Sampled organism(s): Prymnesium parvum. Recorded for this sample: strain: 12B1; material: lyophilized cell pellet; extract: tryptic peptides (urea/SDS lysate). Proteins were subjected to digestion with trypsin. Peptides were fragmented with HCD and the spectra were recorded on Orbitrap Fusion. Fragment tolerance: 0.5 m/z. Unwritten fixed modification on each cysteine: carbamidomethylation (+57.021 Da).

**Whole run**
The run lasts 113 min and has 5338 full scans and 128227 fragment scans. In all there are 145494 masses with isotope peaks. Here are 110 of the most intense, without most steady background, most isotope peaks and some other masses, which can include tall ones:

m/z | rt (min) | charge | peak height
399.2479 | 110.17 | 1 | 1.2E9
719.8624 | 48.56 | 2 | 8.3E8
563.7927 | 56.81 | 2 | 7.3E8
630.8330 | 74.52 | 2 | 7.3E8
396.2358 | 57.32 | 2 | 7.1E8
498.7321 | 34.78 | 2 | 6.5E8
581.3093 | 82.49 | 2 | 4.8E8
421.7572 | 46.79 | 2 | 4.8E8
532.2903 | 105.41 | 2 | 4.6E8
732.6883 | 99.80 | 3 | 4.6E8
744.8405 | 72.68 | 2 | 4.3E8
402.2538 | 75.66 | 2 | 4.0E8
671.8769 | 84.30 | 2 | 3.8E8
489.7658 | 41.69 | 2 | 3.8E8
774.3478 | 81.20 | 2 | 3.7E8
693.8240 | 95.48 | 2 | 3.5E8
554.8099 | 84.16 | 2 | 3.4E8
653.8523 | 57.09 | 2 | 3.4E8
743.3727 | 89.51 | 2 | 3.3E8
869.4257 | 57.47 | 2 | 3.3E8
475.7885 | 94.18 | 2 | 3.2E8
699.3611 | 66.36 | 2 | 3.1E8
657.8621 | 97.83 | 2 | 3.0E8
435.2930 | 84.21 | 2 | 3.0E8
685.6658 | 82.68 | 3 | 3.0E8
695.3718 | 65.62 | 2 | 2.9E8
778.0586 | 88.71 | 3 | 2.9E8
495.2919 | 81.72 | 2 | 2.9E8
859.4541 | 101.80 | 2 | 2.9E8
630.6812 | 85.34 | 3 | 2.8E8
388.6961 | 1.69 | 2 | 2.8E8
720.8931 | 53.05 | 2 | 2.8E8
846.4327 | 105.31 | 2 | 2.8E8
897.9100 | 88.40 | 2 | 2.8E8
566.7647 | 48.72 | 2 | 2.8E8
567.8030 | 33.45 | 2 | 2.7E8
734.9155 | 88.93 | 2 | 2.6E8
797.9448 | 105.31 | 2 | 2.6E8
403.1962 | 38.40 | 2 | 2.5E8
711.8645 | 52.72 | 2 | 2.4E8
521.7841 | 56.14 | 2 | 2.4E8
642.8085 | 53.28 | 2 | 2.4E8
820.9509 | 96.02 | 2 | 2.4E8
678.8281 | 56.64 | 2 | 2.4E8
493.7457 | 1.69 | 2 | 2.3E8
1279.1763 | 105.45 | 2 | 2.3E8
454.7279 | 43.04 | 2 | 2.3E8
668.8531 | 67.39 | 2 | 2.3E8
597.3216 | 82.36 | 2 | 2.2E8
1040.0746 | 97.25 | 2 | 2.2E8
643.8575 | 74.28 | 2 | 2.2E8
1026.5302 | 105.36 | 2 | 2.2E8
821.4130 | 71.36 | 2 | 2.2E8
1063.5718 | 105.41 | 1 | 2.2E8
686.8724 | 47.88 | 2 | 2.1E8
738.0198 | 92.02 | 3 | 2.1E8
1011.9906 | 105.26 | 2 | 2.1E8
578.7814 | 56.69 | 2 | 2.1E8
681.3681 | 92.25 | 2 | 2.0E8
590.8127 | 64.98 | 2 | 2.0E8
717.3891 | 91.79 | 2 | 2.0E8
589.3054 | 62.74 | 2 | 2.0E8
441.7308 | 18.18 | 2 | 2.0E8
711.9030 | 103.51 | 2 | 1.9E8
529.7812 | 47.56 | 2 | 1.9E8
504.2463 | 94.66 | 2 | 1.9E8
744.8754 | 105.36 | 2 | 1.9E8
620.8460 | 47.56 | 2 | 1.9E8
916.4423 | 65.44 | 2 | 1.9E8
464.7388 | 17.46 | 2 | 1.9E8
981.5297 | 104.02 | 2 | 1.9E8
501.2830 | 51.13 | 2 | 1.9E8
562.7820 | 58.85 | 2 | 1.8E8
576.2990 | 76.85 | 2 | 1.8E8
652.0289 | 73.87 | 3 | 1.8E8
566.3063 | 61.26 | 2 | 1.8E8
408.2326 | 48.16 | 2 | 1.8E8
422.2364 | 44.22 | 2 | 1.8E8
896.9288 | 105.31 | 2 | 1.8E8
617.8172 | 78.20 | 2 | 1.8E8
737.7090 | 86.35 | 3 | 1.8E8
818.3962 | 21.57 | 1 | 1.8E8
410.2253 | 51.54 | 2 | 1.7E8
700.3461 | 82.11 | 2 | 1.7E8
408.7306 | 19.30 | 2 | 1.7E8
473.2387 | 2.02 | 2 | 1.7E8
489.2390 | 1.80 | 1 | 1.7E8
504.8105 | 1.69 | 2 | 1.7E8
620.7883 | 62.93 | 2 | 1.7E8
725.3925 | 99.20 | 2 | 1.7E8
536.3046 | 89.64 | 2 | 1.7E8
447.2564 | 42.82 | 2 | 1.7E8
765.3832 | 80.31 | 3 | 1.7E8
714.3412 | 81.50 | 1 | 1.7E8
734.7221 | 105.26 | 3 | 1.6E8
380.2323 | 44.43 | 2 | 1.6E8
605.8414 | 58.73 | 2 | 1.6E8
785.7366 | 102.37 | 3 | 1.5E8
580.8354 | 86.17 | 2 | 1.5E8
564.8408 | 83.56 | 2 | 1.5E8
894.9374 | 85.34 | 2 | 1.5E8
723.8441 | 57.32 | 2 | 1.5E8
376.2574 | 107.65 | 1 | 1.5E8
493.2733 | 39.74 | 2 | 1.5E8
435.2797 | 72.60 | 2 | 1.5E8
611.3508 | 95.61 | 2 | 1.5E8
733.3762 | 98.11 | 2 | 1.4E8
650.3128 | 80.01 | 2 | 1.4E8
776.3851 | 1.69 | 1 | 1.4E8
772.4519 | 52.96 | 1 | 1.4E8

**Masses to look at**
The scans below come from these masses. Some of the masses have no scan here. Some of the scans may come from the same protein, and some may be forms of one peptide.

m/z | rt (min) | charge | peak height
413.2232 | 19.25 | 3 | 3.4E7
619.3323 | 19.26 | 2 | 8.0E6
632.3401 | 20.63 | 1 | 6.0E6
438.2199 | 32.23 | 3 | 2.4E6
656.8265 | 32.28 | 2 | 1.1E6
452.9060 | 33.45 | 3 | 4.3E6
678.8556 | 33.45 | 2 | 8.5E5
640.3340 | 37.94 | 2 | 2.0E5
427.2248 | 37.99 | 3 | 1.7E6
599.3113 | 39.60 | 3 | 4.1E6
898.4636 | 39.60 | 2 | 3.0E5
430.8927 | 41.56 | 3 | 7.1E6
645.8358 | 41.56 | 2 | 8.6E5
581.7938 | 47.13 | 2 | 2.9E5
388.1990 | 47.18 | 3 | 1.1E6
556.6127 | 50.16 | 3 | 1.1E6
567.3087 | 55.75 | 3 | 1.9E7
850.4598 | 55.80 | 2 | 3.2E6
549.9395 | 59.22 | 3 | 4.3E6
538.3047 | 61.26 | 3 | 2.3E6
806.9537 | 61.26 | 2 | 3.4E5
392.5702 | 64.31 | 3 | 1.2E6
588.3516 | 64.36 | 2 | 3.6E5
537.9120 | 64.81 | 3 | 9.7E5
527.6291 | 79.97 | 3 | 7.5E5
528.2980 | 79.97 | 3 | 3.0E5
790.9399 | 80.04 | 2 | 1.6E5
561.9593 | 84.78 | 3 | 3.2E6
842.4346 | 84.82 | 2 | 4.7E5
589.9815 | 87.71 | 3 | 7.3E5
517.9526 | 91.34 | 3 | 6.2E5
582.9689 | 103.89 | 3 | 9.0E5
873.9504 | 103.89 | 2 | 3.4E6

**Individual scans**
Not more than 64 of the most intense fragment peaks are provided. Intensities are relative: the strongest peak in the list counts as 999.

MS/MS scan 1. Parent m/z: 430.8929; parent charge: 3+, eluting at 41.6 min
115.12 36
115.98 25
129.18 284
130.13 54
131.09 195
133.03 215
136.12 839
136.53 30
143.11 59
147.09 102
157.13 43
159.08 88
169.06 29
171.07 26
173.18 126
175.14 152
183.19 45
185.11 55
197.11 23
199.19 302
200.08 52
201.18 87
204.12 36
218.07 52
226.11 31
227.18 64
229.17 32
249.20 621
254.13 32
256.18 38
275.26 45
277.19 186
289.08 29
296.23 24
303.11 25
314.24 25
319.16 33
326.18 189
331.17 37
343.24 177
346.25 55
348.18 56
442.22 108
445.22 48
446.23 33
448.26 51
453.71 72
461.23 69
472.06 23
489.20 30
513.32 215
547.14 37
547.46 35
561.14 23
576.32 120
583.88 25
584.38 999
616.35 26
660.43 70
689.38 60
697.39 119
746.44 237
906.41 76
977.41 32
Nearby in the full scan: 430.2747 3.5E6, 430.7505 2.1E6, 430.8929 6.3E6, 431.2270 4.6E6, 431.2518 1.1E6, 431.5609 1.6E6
Sequence: LLSACGLDDAKK, high, 99%
Protein: Uncharacterized protein (AB1Y20_018236, A0AB34JP17)
Fragment assignments:
- 129.18: y1-H2O or y2-H2O 2+
- 147.09: y1
- 199.19: a2
- 227.18: b2
- 275.26: y2
- 296.23: b3-H2O
- 314.24: b3
- 346.25: y3
- 453.71: y8 2+
- 461.23: y4
- 489.20: y9 2+
- 576.32: y5
- 689.38: y6
- 697.39: b7-H2O
- 746.44: y7
- 906.41: y8
- 977.41: y9

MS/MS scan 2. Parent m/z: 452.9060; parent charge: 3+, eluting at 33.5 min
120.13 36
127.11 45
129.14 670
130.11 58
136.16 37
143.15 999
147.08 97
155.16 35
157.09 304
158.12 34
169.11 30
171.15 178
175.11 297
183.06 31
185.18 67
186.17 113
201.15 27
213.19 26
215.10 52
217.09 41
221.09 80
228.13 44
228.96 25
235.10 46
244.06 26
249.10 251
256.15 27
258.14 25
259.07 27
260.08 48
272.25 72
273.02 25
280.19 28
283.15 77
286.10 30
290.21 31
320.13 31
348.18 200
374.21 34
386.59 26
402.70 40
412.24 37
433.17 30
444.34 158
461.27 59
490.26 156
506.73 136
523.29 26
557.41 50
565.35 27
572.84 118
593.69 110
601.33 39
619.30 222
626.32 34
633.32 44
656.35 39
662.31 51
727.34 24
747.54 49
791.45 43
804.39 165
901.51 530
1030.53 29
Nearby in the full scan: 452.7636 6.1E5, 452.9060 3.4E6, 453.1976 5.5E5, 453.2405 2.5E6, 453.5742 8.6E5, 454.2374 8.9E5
Sequence: AVGVEPGKESIDR, high, 99%
Protein: Uncharacterized protein (AB1Y20_002822, A0AB34JBV4)
Fragment assignments:
- 143.15: a2
- 157.09: y1-H2O
- 171.15: b2
- 175.11: y1
- 228.13: b3
- 290.21: y2
- 374.21: y6 2+
- 402.70: y7 2+
- 490.26: y4
- 506.73: y9-H2O 2+
- 565.35: y10 2+
- 593.69: y11 2+
- 601.33: y5-H2O
- 619.30: y5
- 747.54: y6
- 804.39: y7
- 901.51: y8
- 1030.53: y9

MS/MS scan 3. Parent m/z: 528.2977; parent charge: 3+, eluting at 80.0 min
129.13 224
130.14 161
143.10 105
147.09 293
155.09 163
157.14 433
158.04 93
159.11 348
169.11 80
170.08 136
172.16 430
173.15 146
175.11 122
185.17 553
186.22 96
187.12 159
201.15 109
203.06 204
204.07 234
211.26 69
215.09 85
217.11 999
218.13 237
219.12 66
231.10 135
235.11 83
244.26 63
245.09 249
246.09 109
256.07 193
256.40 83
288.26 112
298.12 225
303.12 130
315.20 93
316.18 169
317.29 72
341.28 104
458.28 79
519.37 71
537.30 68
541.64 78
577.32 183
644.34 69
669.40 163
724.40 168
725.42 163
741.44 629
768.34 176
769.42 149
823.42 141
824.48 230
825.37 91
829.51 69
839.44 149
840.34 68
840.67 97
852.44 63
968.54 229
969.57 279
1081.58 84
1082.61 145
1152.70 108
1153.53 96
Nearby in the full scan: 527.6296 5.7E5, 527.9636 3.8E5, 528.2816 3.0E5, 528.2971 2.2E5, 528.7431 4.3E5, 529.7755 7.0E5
Sequence: MLALALEAPRPDGVK selected as M+2, high, 99%
Protein: adenosylhomocysteine nucleosidase (AB1Y20_003143, A0AB34JDG5)
Fragment assignments:
- 129.13: y1-H2O
- 147.09: y1
- 217.11: a2
- 245.09: b2
- 298.12: b3-H2O
- 303.12: y3
- 316.18: b3
- 541.64: y10 2+
- 724.40: b7-H2O
- 768.34: y7
- 839.44: y8
- 840.34: y8 13C
- 968.54: y9
- 1081.58: y10
- 1152.70: y11
- 1153.53: y11 13C

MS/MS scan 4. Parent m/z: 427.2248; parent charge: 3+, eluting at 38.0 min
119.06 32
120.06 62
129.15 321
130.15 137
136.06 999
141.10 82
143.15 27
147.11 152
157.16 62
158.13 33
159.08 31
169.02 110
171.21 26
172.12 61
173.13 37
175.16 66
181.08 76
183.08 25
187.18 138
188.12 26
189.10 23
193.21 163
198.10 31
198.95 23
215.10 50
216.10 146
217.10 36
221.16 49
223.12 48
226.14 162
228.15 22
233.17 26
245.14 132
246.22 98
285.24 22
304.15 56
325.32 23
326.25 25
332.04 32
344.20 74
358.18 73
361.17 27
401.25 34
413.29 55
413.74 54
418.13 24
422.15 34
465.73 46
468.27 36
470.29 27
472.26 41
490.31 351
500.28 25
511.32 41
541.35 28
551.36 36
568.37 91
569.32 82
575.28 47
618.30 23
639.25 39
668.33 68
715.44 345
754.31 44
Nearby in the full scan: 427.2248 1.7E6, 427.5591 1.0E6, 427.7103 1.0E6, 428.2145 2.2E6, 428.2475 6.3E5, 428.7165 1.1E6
Sequence: EGYSQPKPFVK, high, 99%
Protein: Nucleotidyl transferase domain-containing protein (AB1Y20_005057, A0AB34J3K0)
Fragment assignments:
- 120.06: imm(F)
- 129.15: y1-H2O
- 136.06: imm(Y)
- 147.11: y1
- 169.02: b2-H2O
- 187.18: b2
- 228.15: y2-H2O
- 246.22: y2
- 465.73: y8 2+
- 472.26: y4-H2O
- 490.31: y4
- 715.44: y6

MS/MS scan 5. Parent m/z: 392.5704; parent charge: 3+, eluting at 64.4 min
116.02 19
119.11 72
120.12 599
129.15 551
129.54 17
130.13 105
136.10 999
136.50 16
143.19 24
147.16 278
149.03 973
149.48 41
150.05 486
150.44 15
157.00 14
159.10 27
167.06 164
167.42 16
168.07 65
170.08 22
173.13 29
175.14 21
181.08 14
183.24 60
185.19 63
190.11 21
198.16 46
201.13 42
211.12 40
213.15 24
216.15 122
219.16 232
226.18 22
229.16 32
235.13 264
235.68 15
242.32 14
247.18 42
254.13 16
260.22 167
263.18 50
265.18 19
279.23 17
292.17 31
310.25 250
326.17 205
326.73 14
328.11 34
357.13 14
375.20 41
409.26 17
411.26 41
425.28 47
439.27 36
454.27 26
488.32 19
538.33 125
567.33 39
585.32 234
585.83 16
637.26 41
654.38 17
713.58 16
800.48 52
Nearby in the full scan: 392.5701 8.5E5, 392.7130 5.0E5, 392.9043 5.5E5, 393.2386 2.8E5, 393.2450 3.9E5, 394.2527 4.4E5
Sequence: YVLSKPLDLK, high, 99%
Protein: AAA+ ATPase domain-containing protein (AB1Y20_001654, A0AB34KE80)
Fragment assignments:
- 129.15: y1-H2O
- 136.10: imm(Y)
- 147.16: y1
- 235.13: a2
- 260.22: y2
- 263.18: b2
- 375.20: y3
- 567.33: y5-H2O
- 585.32: y5
- 800.48: y7

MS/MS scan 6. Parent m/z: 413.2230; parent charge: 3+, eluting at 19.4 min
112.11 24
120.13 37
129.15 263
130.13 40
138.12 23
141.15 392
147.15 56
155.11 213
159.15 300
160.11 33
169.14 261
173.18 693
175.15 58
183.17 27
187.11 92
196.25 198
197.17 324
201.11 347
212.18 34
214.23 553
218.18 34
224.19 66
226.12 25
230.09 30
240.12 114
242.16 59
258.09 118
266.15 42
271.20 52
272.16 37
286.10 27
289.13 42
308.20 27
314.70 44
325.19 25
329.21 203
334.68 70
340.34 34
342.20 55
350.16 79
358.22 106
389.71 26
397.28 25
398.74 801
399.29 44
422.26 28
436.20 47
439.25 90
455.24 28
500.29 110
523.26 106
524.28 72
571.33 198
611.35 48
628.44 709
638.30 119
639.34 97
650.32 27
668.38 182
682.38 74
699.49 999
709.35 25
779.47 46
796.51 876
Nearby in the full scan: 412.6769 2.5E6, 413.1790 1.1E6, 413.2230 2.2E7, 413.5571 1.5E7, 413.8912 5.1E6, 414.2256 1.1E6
Sequence: AEQIPAGGRPGGK, high, 99%
Protein: Uncharacterized protein (AB1Y20_017495, A0AB34JNG4)
Fragment assignments:
- 129.15: y1-H2O
- 147.15: y1
- 173.18: a2
- 183.17: b2-H2O
- 187.11: y2-NH3
- 201.11: b2
- 314.70: y7 2+
- 329.21: b3
- 358.22: y4
- 398.74: y9 2+
- 571.33: y6
- 628.44: y7
- 699.49: y8
- 779.47: y9-NH3
- 796.51: y9

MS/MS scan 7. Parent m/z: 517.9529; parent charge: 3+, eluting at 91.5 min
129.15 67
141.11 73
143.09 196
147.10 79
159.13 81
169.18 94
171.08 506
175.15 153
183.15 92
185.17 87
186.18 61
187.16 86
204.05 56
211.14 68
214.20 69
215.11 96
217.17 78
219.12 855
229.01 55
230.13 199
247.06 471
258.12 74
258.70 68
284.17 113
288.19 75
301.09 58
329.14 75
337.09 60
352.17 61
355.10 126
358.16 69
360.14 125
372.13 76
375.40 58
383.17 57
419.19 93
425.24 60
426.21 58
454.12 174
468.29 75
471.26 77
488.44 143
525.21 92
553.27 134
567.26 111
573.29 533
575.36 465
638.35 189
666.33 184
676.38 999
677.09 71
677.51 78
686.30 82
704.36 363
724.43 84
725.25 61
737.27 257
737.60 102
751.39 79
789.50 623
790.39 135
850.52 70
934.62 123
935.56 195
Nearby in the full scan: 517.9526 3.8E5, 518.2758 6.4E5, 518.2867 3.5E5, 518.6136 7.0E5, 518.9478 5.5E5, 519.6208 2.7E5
Sequence: AADNVFPIIEHVVK, fairly high, 90%
Protein: adenosylhomocysteine nucleosidase (AB1Y20_003143, A0AB34JDG5)
Fragment assignments:
- 129.15: y1-H2O
- 143.09: b2
- 147.10: y1
- 230.13: a3
- 258.12: b3
- 355.10: b4-NH3
- 358.16: b7 2+
- 372.13: b4
- 419.19: y7 2+
- 454.12: b5-NH3
- 724.43: y6
- 934.62: y8

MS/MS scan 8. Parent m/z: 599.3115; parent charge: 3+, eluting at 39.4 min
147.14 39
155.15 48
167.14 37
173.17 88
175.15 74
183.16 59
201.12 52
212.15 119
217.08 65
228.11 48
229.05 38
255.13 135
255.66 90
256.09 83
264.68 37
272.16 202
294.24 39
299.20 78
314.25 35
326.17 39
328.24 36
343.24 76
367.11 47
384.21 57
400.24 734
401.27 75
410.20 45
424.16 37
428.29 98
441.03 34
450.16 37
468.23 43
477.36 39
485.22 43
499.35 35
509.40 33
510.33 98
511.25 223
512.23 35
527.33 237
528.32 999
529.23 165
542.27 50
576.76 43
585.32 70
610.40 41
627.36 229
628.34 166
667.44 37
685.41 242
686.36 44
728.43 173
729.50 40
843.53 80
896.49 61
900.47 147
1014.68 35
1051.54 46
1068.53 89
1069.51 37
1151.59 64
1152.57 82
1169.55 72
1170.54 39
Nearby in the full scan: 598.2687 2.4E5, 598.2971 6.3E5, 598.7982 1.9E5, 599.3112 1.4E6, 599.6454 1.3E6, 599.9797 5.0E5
Sequence: KAVEVTGPNGDTVQGAPR, high, 99%
Protein: CSD domain-containing protein (AB1Y20_005265, A0AB34J5C2)
Fragment assignments:
- 175.15: y1
- 183.16: b2-NH3
- 255.13: y2-NH3
- 272.16: y2
- 299.20: b3
- 314.25: y6 2+
- 326.17: y3-NH3
- 343.24: y3
- 400.24: y4
- 401.27: y4 13C
- 410.20: b4-H2O
- 428.29: b4
- 477.36: b10 2+
- 509.40: b5-H2O
- 510.33: y5-H2O or b5-NH3
- 511.25: y5-NH3
- 512.23: y5-NH3 13C
- 527.33: b5
- 528.32: y5
- 529.23: y5 13C
- 627.36: y6
- 667.44: b7-H2O
- 685.41: b7
- 686.36: b7 13C
- 728.43: y7
- 729.50: y7 13C
- 843.53: y8
- 896.49: b9
- 900.47: y9
- 1051.54: b11-NH3
- 1068.53: b11
- 1069.51: b11 13C
- 1152.57: b12-NH3
- 1169.55: b12
- 1170.54: b12 13C

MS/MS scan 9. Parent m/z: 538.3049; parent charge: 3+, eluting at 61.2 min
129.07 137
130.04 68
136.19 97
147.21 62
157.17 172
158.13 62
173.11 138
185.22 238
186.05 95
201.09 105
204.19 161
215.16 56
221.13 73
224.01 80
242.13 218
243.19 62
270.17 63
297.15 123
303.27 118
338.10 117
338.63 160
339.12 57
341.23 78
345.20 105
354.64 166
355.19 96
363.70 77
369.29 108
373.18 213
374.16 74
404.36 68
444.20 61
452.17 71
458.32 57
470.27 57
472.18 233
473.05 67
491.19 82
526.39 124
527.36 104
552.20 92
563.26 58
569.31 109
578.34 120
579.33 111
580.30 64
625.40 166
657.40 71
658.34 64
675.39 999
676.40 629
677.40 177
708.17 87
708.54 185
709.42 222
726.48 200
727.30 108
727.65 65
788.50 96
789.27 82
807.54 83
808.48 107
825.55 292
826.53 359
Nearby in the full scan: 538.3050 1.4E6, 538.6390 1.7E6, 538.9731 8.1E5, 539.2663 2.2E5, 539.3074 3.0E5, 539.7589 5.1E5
Sequence: KQPATVTVIPSGMVGK, high, 99%
Protein: Uncharacterized protein (AB1Y20_018236, A0AB34JP17)
Fragment assignments:
- 129.07: b2 2+ or y1-H2O
- 147.21: y1
- 204.19: y2
- 303.27: y3
- 404.36: b8-H2O 2+
- 491.19: y5
- 526.39: b5
- 578.34: y6
- 625.40: b6
- 657.40: y7-H2O
- 675.39: y7
- 709.42: b7-NH3
- 726.48: b7
- 727.30: b7 13C
- 788.50: y8
- 807.54: b8-H2O
- 825.55: b8

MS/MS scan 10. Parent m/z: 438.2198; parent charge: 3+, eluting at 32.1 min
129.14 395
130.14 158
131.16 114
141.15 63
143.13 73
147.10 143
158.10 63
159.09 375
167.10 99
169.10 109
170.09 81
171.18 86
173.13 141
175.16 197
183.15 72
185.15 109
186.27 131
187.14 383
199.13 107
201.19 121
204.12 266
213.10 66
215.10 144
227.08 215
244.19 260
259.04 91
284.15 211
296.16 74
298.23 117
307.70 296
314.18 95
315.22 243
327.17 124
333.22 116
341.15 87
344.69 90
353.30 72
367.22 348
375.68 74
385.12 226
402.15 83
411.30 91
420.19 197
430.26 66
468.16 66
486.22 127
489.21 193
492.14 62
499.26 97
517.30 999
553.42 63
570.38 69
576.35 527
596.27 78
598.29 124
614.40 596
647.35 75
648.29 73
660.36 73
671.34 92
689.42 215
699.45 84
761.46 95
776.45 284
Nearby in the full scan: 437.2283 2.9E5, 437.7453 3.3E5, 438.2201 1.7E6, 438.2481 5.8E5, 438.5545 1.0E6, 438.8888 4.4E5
Sequence: KWPEGTPPSEGK, high, 99%
Protein: CSD domain-containing protein (AB1Y20_005265, A0AB34J5C2)
Fragment assignments:
- 129.14: y1-H2O
- 147.10: y1
- 159.09: imm(W)
- 167.10: y3 2+
- 187.14: y2-NH3
- 204.12: y2
- 307.70: y6 2+
- 315.22: b2
- 333.22: y3
- 420.19: y4
- 499.26: y5-H2O
- 517.30: y5
- 570.38: a5
- 596.27: y6-H2O
- 598.29: b5
- 614.40: y6
- 699.45: b6

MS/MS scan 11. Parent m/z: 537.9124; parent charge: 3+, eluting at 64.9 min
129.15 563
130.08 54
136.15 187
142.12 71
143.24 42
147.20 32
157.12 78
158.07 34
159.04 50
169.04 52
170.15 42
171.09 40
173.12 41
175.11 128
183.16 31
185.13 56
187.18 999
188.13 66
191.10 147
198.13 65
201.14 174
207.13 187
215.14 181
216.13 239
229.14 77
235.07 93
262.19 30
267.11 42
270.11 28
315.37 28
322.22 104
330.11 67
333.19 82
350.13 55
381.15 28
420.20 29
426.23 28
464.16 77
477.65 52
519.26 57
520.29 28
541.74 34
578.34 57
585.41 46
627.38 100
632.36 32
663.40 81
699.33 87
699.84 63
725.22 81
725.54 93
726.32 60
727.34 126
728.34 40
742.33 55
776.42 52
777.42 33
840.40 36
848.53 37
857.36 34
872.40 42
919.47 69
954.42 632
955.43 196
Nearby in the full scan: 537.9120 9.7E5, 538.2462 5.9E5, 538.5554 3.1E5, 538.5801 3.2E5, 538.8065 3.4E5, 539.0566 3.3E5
Sequence: DVDLSKPDDYMASR, high, 99%
Protein: Dipeptidase (AB1Y20_004380, A0AB34IZ61)
Fragment assignments:
- 136.15: imm(Y)
- 157.12: y1-H2O
- 175.11: y1
- 187.18: a2
- 215.14: b2
- 262.19: y2
- 330.11: b3
- 333.19: y3
- 464.16: y4
- 541.74: y9 2+
- 585.41: y10 2+
- 627.38: y5
- 699.33: y12 2+
- 725.22: y6-NH3
- 742.33: y6
- 857.36: y7
- 954.42: y8
- 955.43: y8 13C

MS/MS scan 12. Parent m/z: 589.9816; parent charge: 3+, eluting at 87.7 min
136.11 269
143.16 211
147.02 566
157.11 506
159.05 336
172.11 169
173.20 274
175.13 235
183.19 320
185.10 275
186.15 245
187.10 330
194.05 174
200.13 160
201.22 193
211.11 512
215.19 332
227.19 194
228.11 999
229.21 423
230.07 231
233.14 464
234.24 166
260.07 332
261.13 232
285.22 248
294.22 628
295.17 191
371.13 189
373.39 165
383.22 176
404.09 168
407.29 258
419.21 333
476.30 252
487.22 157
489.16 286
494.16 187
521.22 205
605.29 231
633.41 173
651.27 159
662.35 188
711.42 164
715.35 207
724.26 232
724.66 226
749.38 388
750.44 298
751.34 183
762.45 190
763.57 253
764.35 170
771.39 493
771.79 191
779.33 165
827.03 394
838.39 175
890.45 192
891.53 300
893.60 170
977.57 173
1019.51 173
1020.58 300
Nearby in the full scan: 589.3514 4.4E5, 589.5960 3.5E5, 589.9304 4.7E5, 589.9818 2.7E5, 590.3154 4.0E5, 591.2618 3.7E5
Sequence: VQGVLDHQELQNIFK, high, 99%
Protein: Intraflagellar transport protein 172 homolog (AB1Y20_003923, A0AB34J579)
Fragment assignments:
- 147.02: y1
- 200.13: a2
- 211.11: b2-NH3
- 228.11: b2
- 285.22: b3
- 294.22: y2
- 407.29: y3
- 521.22: y4
- 749.38: b7
- 762.45: y6
- 771.39: y13 2+
- 891.53: y7
- 1019.51: y8

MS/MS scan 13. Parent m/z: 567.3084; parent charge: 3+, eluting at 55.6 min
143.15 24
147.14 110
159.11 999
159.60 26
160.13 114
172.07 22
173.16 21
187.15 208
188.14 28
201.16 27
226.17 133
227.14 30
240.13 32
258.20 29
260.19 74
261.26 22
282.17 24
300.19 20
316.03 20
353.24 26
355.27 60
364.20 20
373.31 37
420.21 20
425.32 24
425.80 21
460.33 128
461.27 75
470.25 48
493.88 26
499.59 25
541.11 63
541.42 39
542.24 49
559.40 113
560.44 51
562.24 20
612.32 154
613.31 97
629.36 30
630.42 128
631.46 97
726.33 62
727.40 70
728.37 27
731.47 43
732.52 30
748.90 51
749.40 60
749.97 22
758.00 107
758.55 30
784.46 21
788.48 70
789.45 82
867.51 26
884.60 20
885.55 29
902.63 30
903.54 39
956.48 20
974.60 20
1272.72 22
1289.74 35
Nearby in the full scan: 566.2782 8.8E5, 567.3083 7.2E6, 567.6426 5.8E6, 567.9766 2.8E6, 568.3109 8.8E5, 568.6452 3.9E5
Sequence: SVPKEDAANGTAVSLIK, high, 99%
Protein: Uncharacterized protein (AB1Y20_017495, A0AB34JNG4)
Fragment assignments:
- 147.14: y1
- 159.11: a2
- 187.15: b2
- 260.19: y2
- 355.27: y3-H2O
- 373.31: y3
- 460.33: y4
- 559.40: y5
- 560.44: y5 13C
- 630.42: y6
- 727.40: b7
- 728.37: b7 13C
- 731.47: y7
- 788.48: y8
- 885.55: y9-NH3
- 902.63: y9

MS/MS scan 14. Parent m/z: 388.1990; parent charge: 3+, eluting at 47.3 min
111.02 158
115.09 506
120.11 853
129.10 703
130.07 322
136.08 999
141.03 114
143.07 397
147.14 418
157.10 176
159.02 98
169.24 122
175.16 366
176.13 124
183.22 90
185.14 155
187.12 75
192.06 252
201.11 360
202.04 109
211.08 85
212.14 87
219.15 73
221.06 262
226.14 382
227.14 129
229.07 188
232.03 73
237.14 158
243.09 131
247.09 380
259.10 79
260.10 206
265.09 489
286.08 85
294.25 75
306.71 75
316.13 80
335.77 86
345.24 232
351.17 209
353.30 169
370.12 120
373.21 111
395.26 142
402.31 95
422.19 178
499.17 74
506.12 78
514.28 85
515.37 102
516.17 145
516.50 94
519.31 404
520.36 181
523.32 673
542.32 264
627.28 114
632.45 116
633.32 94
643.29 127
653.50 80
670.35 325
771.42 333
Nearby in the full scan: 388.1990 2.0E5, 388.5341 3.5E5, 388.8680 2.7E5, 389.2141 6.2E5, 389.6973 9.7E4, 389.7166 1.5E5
Sequence: VEYTFGYKR, fairly high, 85%
Protein: Uncharacterized protein (AB1Y20_018236, A0AB34JP17)
Fragment assignments:
- 120.11: imm(F)
- 136.08: imm(Y)
- 157.10: y1-H2O
- 175.16: y1
- 201.11: a2
- 211.08: b2-H2O
- 229.07: b2
- 247.09: b4 2+
- 335.77: y5 2+
- 523.32: y4
- 670.35: y5
- 771.42: y6

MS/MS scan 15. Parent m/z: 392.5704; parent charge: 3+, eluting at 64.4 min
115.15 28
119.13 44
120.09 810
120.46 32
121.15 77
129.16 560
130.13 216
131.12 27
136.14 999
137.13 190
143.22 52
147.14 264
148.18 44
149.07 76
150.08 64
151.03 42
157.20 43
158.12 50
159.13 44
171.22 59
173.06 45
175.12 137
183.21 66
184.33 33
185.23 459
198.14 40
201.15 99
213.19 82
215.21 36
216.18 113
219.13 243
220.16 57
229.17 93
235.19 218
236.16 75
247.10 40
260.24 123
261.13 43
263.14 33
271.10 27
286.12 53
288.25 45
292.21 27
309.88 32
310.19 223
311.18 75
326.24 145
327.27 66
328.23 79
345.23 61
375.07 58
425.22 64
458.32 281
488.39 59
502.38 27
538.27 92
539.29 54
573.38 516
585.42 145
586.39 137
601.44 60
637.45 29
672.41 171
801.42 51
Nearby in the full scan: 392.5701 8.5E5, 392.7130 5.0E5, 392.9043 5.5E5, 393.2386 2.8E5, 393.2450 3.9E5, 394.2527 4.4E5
The same precursor as scan 5 and at about the same time. The peaks in common include that scan's b2, y1, y2 and y5.
Sequence: YVLSKPLDLK, high, 98%
Protein: AAA+ ATPase domain-containing protein (AB1Y20_001654, A0AB34KE80)
Fragment assignments:
- 129.16: y1-H2O
- 136.14: imm(Y)
- 147.14: y1
- 235.19: a2
- 260.24: y2
- 263.14: b2
- 488.39: y4
- 573.38: b5-H2O
- 585.42: y5
- 801.42: b7

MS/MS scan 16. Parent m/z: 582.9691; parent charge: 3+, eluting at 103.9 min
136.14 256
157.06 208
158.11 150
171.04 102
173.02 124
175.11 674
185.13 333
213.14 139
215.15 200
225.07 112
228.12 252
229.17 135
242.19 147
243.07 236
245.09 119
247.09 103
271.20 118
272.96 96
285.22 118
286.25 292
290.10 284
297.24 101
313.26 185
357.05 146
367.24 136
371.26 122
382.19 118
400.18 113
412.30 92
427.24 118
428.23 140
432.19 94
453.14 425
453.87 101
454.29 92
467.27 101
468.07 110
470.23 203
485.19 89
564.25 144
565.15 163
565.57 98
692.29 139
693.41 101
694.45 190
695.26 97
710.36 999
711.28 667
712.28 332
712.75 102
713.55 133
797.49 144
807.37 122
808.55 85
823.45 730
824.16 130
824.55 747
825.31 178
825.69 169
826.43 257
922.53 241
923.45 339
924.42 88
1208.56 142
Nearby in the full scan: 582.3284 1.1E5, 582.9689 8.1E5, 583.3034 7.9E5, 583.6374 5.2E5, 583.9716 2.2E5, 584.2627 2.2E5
Sequence: GGLQAIDGLVIEQYDR, high, 99%
Protein: Branched-chain-amino-acid transaminase (AB1Y20_015676, A0AB34K0Y0)
Fragment assignments:
- 136.14: imm(Y)
- 157.06: y1-H2O
- 175.11: y1
- 228.12: b3
- 290.10: y2
- 357.05: b8 2+
- 412.30: y6 2+
- 427.24: b5
- 453.14: y3
- 453.87: b10-H2O 2+
- 564.25: y4-NH3
- 692.29: y5-H2O
- 710.36: y5
- 823.45: y6
- 922.53: y7

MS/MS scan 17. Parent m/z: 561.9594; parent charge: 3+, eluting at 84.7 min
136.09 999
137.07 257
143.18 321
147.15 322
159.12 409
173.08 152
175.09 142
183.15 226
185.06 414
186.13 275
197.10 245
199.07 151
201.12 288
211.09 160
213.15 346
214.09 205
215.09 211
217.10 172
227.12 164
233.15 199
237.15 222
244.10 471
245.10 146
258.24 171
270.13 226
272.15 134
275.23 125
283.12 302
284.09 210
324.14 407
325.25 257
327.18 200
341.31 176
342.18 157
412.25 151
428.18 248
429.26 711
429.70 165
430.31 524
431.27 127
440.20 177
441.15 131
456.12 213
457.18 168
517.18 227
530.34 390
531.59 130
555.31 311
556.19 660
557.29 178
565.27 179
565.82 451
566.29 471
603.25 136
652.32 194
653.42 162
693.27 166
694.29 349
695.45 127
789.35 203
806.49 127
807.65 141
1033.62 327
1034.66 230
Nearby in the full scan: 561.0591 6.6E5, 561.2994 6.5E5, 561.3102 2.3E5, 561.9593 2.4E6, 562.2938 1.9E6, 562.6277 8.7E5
Sequence: DPGWVPPELYTPGKK, high, 99%
Protein: Uncharacterized protein (AB1Y20_017495, A0AB34JNG4)
Fragment assignments:
- 136.09: imm(Y)
- 147.15: y1
- 159.12: imm(W)
- 185.06: a2
- 213.15: b2
- 258.24: y2-NH3
- 270.13: b3
- 275.23: y2
- 412.25: y4-NH3
- 428.18: a4
- 429.26: y4
- 440.20: b8 2+
- 456.12: b4
- 530.34: y5
- 555.31: b5
- 556.19: precursor-H2O 3+
- 565.27: y10 2+
- 652.32: b6
- 806.49: y7

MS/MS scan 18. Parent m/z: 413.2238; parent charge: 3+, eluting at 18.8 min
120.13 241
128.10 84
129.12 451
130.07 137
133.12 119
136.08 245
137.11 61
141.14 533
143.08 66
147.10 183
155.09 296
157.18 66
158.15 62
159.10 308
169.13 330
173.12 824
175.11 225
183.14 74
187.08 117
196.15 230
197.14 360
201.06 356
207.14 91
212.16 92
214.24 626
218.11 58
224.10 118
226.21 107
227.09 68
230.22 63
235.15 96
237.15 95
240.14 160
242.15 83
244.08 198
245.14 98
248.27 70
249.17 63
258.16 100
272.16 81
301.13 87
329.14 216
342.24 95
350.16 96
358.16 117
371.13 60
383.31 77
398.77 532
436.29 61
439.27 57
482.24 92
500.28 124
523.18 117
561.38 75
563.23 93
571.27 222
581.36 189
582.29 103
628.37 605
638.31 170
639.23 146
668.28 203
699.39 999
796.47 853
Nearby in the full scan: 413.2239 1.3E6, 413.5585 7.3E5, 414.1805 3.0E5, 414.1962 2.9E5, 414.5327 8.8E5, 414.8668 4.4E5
Same precursor as scan 6. Recurring here: scan 6's b3, y1, y4, y6, y7, y8, y9 and y9 2+.
Sequence: AEQIPAGGRPGGK, high, 99%
Protein: Uncharacterized protein (AB1Y20_017495, A0AB34JNG4)
Fragment assignments:
- 129.12: y1-H2O
- 147.10: y1
- 173.12: a2
- 183.14: b2-H2O
- 187.08: y2-NH3
- 201.06: b2
- 244.08: y3-NH3
- 301.13: a3
- 329.14: b3
- 350.16: y8 2+
- 358.16: y4
- 398.77: y9 2+
- 571.27: y6
- 628.37: y7
- 699.39: y8
- 796.47: y9

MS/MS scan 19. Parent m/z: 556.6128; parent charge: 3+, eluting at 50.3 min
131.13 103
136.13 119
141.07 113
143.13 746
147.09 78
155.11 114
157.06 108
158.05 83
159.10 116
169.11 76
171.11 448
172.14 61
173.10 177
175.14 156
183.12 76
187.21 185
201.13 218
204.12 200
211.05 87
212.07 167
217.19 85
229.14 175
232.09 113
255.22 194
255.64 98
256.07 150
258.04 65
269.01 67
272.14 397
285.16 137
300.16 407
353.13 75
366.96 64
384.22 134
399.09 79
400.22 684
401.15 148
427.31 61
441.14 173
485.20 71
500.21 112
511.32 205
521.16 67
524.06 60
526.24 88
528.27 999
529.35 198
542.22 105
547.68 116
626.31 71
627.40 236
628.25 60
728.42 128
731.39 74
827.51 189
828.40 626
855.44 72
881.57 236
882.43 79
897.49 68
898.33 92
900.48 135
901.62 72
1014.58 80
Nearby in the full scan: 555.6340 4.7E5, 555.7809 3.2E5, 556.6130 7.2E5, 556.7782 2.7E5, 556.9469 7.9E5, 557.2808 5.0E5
Relative to scan 8, the neutral mass is about 128.10 Da lighter. Recurring here: scan 8's y1, y2, y4, y5, y6, y7 and y9. Moved by the same mass: that scan's b3 to 171.11 (b2 here), b4 to 300.16 (b3 here), b5 to 399.09 (b4 here).
Sequence: AVEVTGPNGDTVQGAPR, high, 99%
Protein: CSD domain-containing protein (AB1Y20_005265, A0AB34J5C2)
Fragment assignments:
- 143.13: a2
- 157.06: y1-H2O
- 171.11: b2
- 175.14: y1
- 272.14: y2
- 300.16: b3
- 399.09: b4
- 400.22: y4
- 401.15: y4 13C
- 500.21: b5
- 521.16: b11 2+
- 528.27: y5
- 529.35: y5 13C
- 627.40: y6
- 628.25: y6 13C
- 728.42: y7
- 900.48: y9
- 901.62: y9 13C
- 1014.58: y10

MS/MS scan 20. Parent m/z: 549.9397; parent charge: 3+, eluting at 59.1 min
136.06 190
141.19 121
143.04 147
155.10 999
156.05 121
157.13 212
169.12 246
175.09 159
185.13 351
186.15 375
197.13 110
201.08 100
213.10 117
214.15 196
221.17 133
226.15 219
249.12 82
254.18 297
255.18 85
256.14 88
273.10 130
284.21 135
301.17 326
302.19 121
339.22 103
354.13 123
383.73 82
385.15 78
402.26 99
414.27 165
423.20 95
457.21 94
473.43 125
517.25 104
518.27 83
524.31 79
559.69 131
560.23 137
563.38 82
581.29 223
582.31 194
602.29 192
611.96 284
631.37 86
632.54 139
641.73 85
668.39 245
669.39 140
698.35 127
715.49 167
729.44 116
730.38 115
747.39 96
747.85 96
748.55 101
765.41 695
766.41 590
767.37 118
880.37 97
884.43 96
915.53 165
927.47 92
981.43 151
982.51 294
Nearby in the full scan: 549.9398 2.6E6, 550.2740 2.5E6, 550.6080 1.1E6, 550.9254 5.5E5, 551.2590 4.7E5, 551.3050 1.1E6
Sequence: GPVLYHTDPSGTFTR, high, 99%
Protein: Proteasome alpha-type subunits domain-containing protein (AB1Y20_022179, A0AB34JFF4)
Fragment assignments:
- 136.06: imm(Y)
- 155.10: b2
- 157.13: y1-H2O
- 175.09: y1
- 226.15: a3
- 254.18: b3
- 339.22: a4
- 385.15: b7 2+
- 423.20: y3
- 524.31: y4
- 560.23: y10 2+
- 581.29: y5
- 668.39: y6
- 669.39: y6 13C
- 747.85: y13 2+
- 765.41: y7
- 880.37: y8
- 981.43: y9

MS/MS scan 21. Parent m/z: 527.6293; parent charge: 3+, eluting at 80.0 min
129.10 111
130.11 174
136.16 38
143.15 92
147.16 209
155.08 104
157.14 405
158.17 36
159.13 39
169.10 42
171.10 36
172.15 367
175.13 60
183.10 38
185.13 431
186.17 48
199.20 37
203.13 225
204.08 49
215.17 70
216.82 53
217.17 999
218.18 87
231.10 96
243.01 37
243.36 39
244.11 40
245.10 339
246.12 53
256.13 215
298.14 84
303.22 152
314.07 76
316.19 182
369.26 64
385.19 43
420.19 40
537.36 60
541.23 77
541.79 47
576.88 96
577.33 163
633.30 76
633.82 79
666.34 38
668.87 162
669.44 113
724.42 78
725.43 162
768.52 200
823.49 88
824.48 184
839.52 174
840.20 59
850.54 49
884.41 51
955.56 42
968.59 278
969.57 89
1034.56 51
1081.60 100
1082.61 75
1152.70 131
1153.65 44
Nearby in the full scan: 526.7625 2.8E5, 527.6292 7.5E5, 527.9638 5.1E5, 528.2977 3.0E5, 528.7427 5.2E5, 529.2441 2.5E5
Sequence: MLALALEAPRPDGVK, high, 99%
Protein: adenosylhomocysteine nucleosidase (AB1Y20_003143, A0AB34JDG5)
Fragment assignments:
- 129.10: y1-H2O
- 130.11: y1-NH3
- 147.16: y1
- 217.17: a2
- 245.10: b2
- 298.14: b3-H2O
- 303.22: y3
- 316.19: b3
- 420.19: y8 2+
- 576.88: y11 2+
- 724.42: b7-H2O
- 725.43: y14 2+
- 768.52: y7
- 839.52: y8
- 968.59: y9
- 969.57: y9 13C
- 1081.60: y10
- 1082.61: y10 13C
- 1152.70: y11
- 1153.65: y11 13C

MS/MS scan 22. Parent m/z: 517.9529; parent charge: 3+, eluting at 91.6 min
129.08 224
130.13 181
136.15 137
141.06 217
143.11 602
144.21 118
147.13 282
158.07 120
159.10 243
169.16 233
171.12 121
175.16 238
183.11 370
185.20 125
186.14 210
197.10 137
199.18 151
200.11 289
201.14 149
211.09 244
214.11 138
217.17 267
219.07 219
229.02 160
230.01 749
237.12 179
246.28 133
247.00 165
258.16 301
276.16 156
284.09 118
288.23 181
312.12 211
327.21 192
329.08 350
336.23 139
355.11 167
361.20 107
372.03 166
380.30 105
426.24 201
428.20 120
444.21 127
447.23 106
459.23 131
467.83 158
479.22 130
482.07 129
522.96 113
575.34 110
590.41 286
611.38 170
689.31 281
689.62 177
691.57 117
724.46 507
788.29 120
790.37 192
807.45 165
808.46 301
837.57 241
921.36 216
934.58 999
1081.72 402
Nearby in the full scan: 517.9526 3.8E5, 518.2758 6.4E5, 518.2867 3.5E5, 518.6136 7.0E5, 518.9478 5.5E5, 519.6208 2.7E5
Same precursor as scan 7 and at about the same time. Recurring here: that scan's b2, b3, y1, y6 and y8.
Sequence: AADNVFPIIEHVVK, high, 99%
Protein: adenosylhomocysteine nucleosidase (AB1Y20_003143, A0AB34JDG5)
Fragment assignments:
- 143.11: b2
- 147.13: y1
- 230.01: a3
- 246.28: y2
- 258.16: b3
- 355.11: b4-NH3
- 467.83: y8 2+
- 611.38: y5
- 724.46: y6
- 837.57: y7
- 934.58: y8
- 1081.72: y9

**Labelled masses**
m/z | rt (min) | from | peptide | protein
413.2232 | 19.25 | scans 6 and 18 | AEQIPAGGRPGGK | Uncharacterized protein (A0AB34JNG4)
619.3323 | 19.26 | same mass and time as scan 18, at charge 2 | AEQIPAGGRPGGK | Uncharacterized protein (A0AB34JNG4)
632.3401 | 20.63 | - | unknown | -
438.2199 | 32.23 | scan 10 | KWPEGTPPSEGK | CSD domain-containing protein (A0AB34J5C2)
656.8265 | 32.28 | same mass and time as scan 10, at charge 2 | KWPEGTPPSEGK | CSD domain-containing protein (A0AB34J5C2)
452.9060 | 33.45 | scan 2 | AVGVEPGKESIDR | Uncharacterized protein (A0AB34JBV4)
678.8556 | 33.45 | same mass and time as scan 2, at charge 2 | AVGVEPGKESIDR | Uncharacterized protein (A0AB34JBV4)
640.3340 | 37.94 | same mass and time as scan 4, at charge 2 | EGYSQPKPFVK | Nucleotidyl transferase domain-containing protein (A0AB34J3K0)
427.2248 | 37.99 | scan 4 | EGYSQPKPFVK | Nucleotidyl transferase domain-containing protein (A0AB34J3K0)
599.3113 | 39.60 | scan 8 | KAVEVTGPNGDTVQGAPR | CSD domain-containing protein (A0AB34J5C2)
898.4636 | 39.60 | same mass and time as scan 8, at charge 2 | KAVEVTGPNGDTVQGAPR | CSD domain-containing protein (A0AB34J5C2)
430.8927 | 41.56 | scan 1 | LLSACGLDDAKK | Uncharacterized protein (A0AB34JP17)
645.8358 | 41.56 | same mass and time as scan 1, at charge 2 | LLSACGLDDAKK | Uncharacterized protein (A0AB34JP17)
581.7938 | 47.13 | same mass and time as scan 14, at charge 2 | VEYTFGYKR | Uncharacterized protein (A0AB34JP17)
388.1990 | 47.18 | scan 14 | VEYTFGYKR | Uncharacterized protein (A0AB34JP17)
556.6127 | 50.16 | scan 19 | AVEVTGPNGDTVQGAPR | CSD domain-containing protein (A0AB34J5C2)
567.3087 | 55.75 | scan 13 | SVPKEDAANGTAVSLIK | Uncharacterized protein (A0AB34JNG4)
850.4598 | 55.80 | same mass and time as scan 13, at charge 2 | SVPKEDAANGTAVSLIK | Uncharacterized protein (A0AB34JNG4)
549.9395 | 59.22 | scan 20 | GPVLYHTDPSGTFTR | Proteasome alpha-type subunits domain-containing protein (A0AB34JFF4)
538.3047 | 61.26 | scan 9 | KQPATVTVIPSGMVGK | Uncharacterized protein (A0AB34JP17)
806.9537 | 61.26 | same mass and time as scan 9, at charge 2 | KQPATVTVIPSGMVGK | Uncharacterized protein (A0AB34JP17)
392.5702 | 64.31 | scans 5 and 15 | YVLSKPLDLK | AAA+ ATPase domain-containing protein (A0AB34KE80)
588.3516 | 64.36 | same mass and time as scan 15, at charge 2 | YVLSKPLDLK | AAA+ ATPase domain-containing protein (A0AB34KE80)
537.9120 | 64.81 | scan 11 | DVDLSKPDDYMASR | Dipeptidase (A0AB34IZ61)
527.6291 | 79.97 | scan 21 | MLALALEAPRPDGVK | adenosylhomocysteine nucleosidase (A0AB34JDG5)
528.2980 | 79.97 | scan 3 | MLALALEAPRPDGVK selected as M+2 | adenosylhomocysteine nucleosidase (A0AB34JDG5)
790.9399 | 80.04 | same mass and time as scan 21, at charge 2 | MLALALEAPRPDGVK | adenosylhomocysteine nucleosidase (A0AB34JDG5)
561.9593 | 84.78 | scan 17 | DPGWVPPELYTPGKK | Uncharacterized protein (A0AB34JNG4)
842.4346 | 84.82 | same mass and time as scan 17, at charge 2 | DPGWVPPELYTPGKK | Uncharacterized protein (A0AB34JNG4)
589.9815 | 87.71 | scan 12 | VQGVLDHQELQNIFK | Intraflagellar transport protein 172 homolog (A0AB34J579)
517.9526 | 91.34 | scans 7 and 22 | AADNVFPIIEHVVK | adenosylhomocysteine nucleosidase (A0AB34JDG5)
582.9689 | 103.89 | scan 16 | GGLQAIDGLVIEQYDR | Branched-chain-amino-acid transaminase (A0AB34K0Y0)
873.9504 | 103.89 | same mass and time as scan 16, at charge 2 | GGLQAIDGLVIEQYDR | Branched-chain-amino-acid transaminase (A0AB34K0Y0)

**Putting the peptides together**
- Scans 1, 9 and 14: 3 peptides of Uncharacterized protein (AB1Y20_018236, A0AB34JP17). These scans cover residues 43-58, 75-86 and 416-424 of its 454 residues.
- Scans 3, 7, 21 and 22: 2 peptides of adenosylhomocysteine nucleosidase (AB1Y20_003143, A0AB34JDG5). These scans cover residues 134-148 and 226-239 of its 241 residues.
- Scans 6, 13, 17 and 18: 3 peptides of Uncharacterized protein (AB1Y20_017495, A0AB34JNG4). These scans cover residues 6-22, 33-45 and 143-157 of its 160 residues.
- Scans 8, 10 and 19: 3 peptides of CSD domain-containing protein (AB1Y20_005265, A0AB34J5C2). These scans cover residues 91-102 and 161-178 of its 190 residues.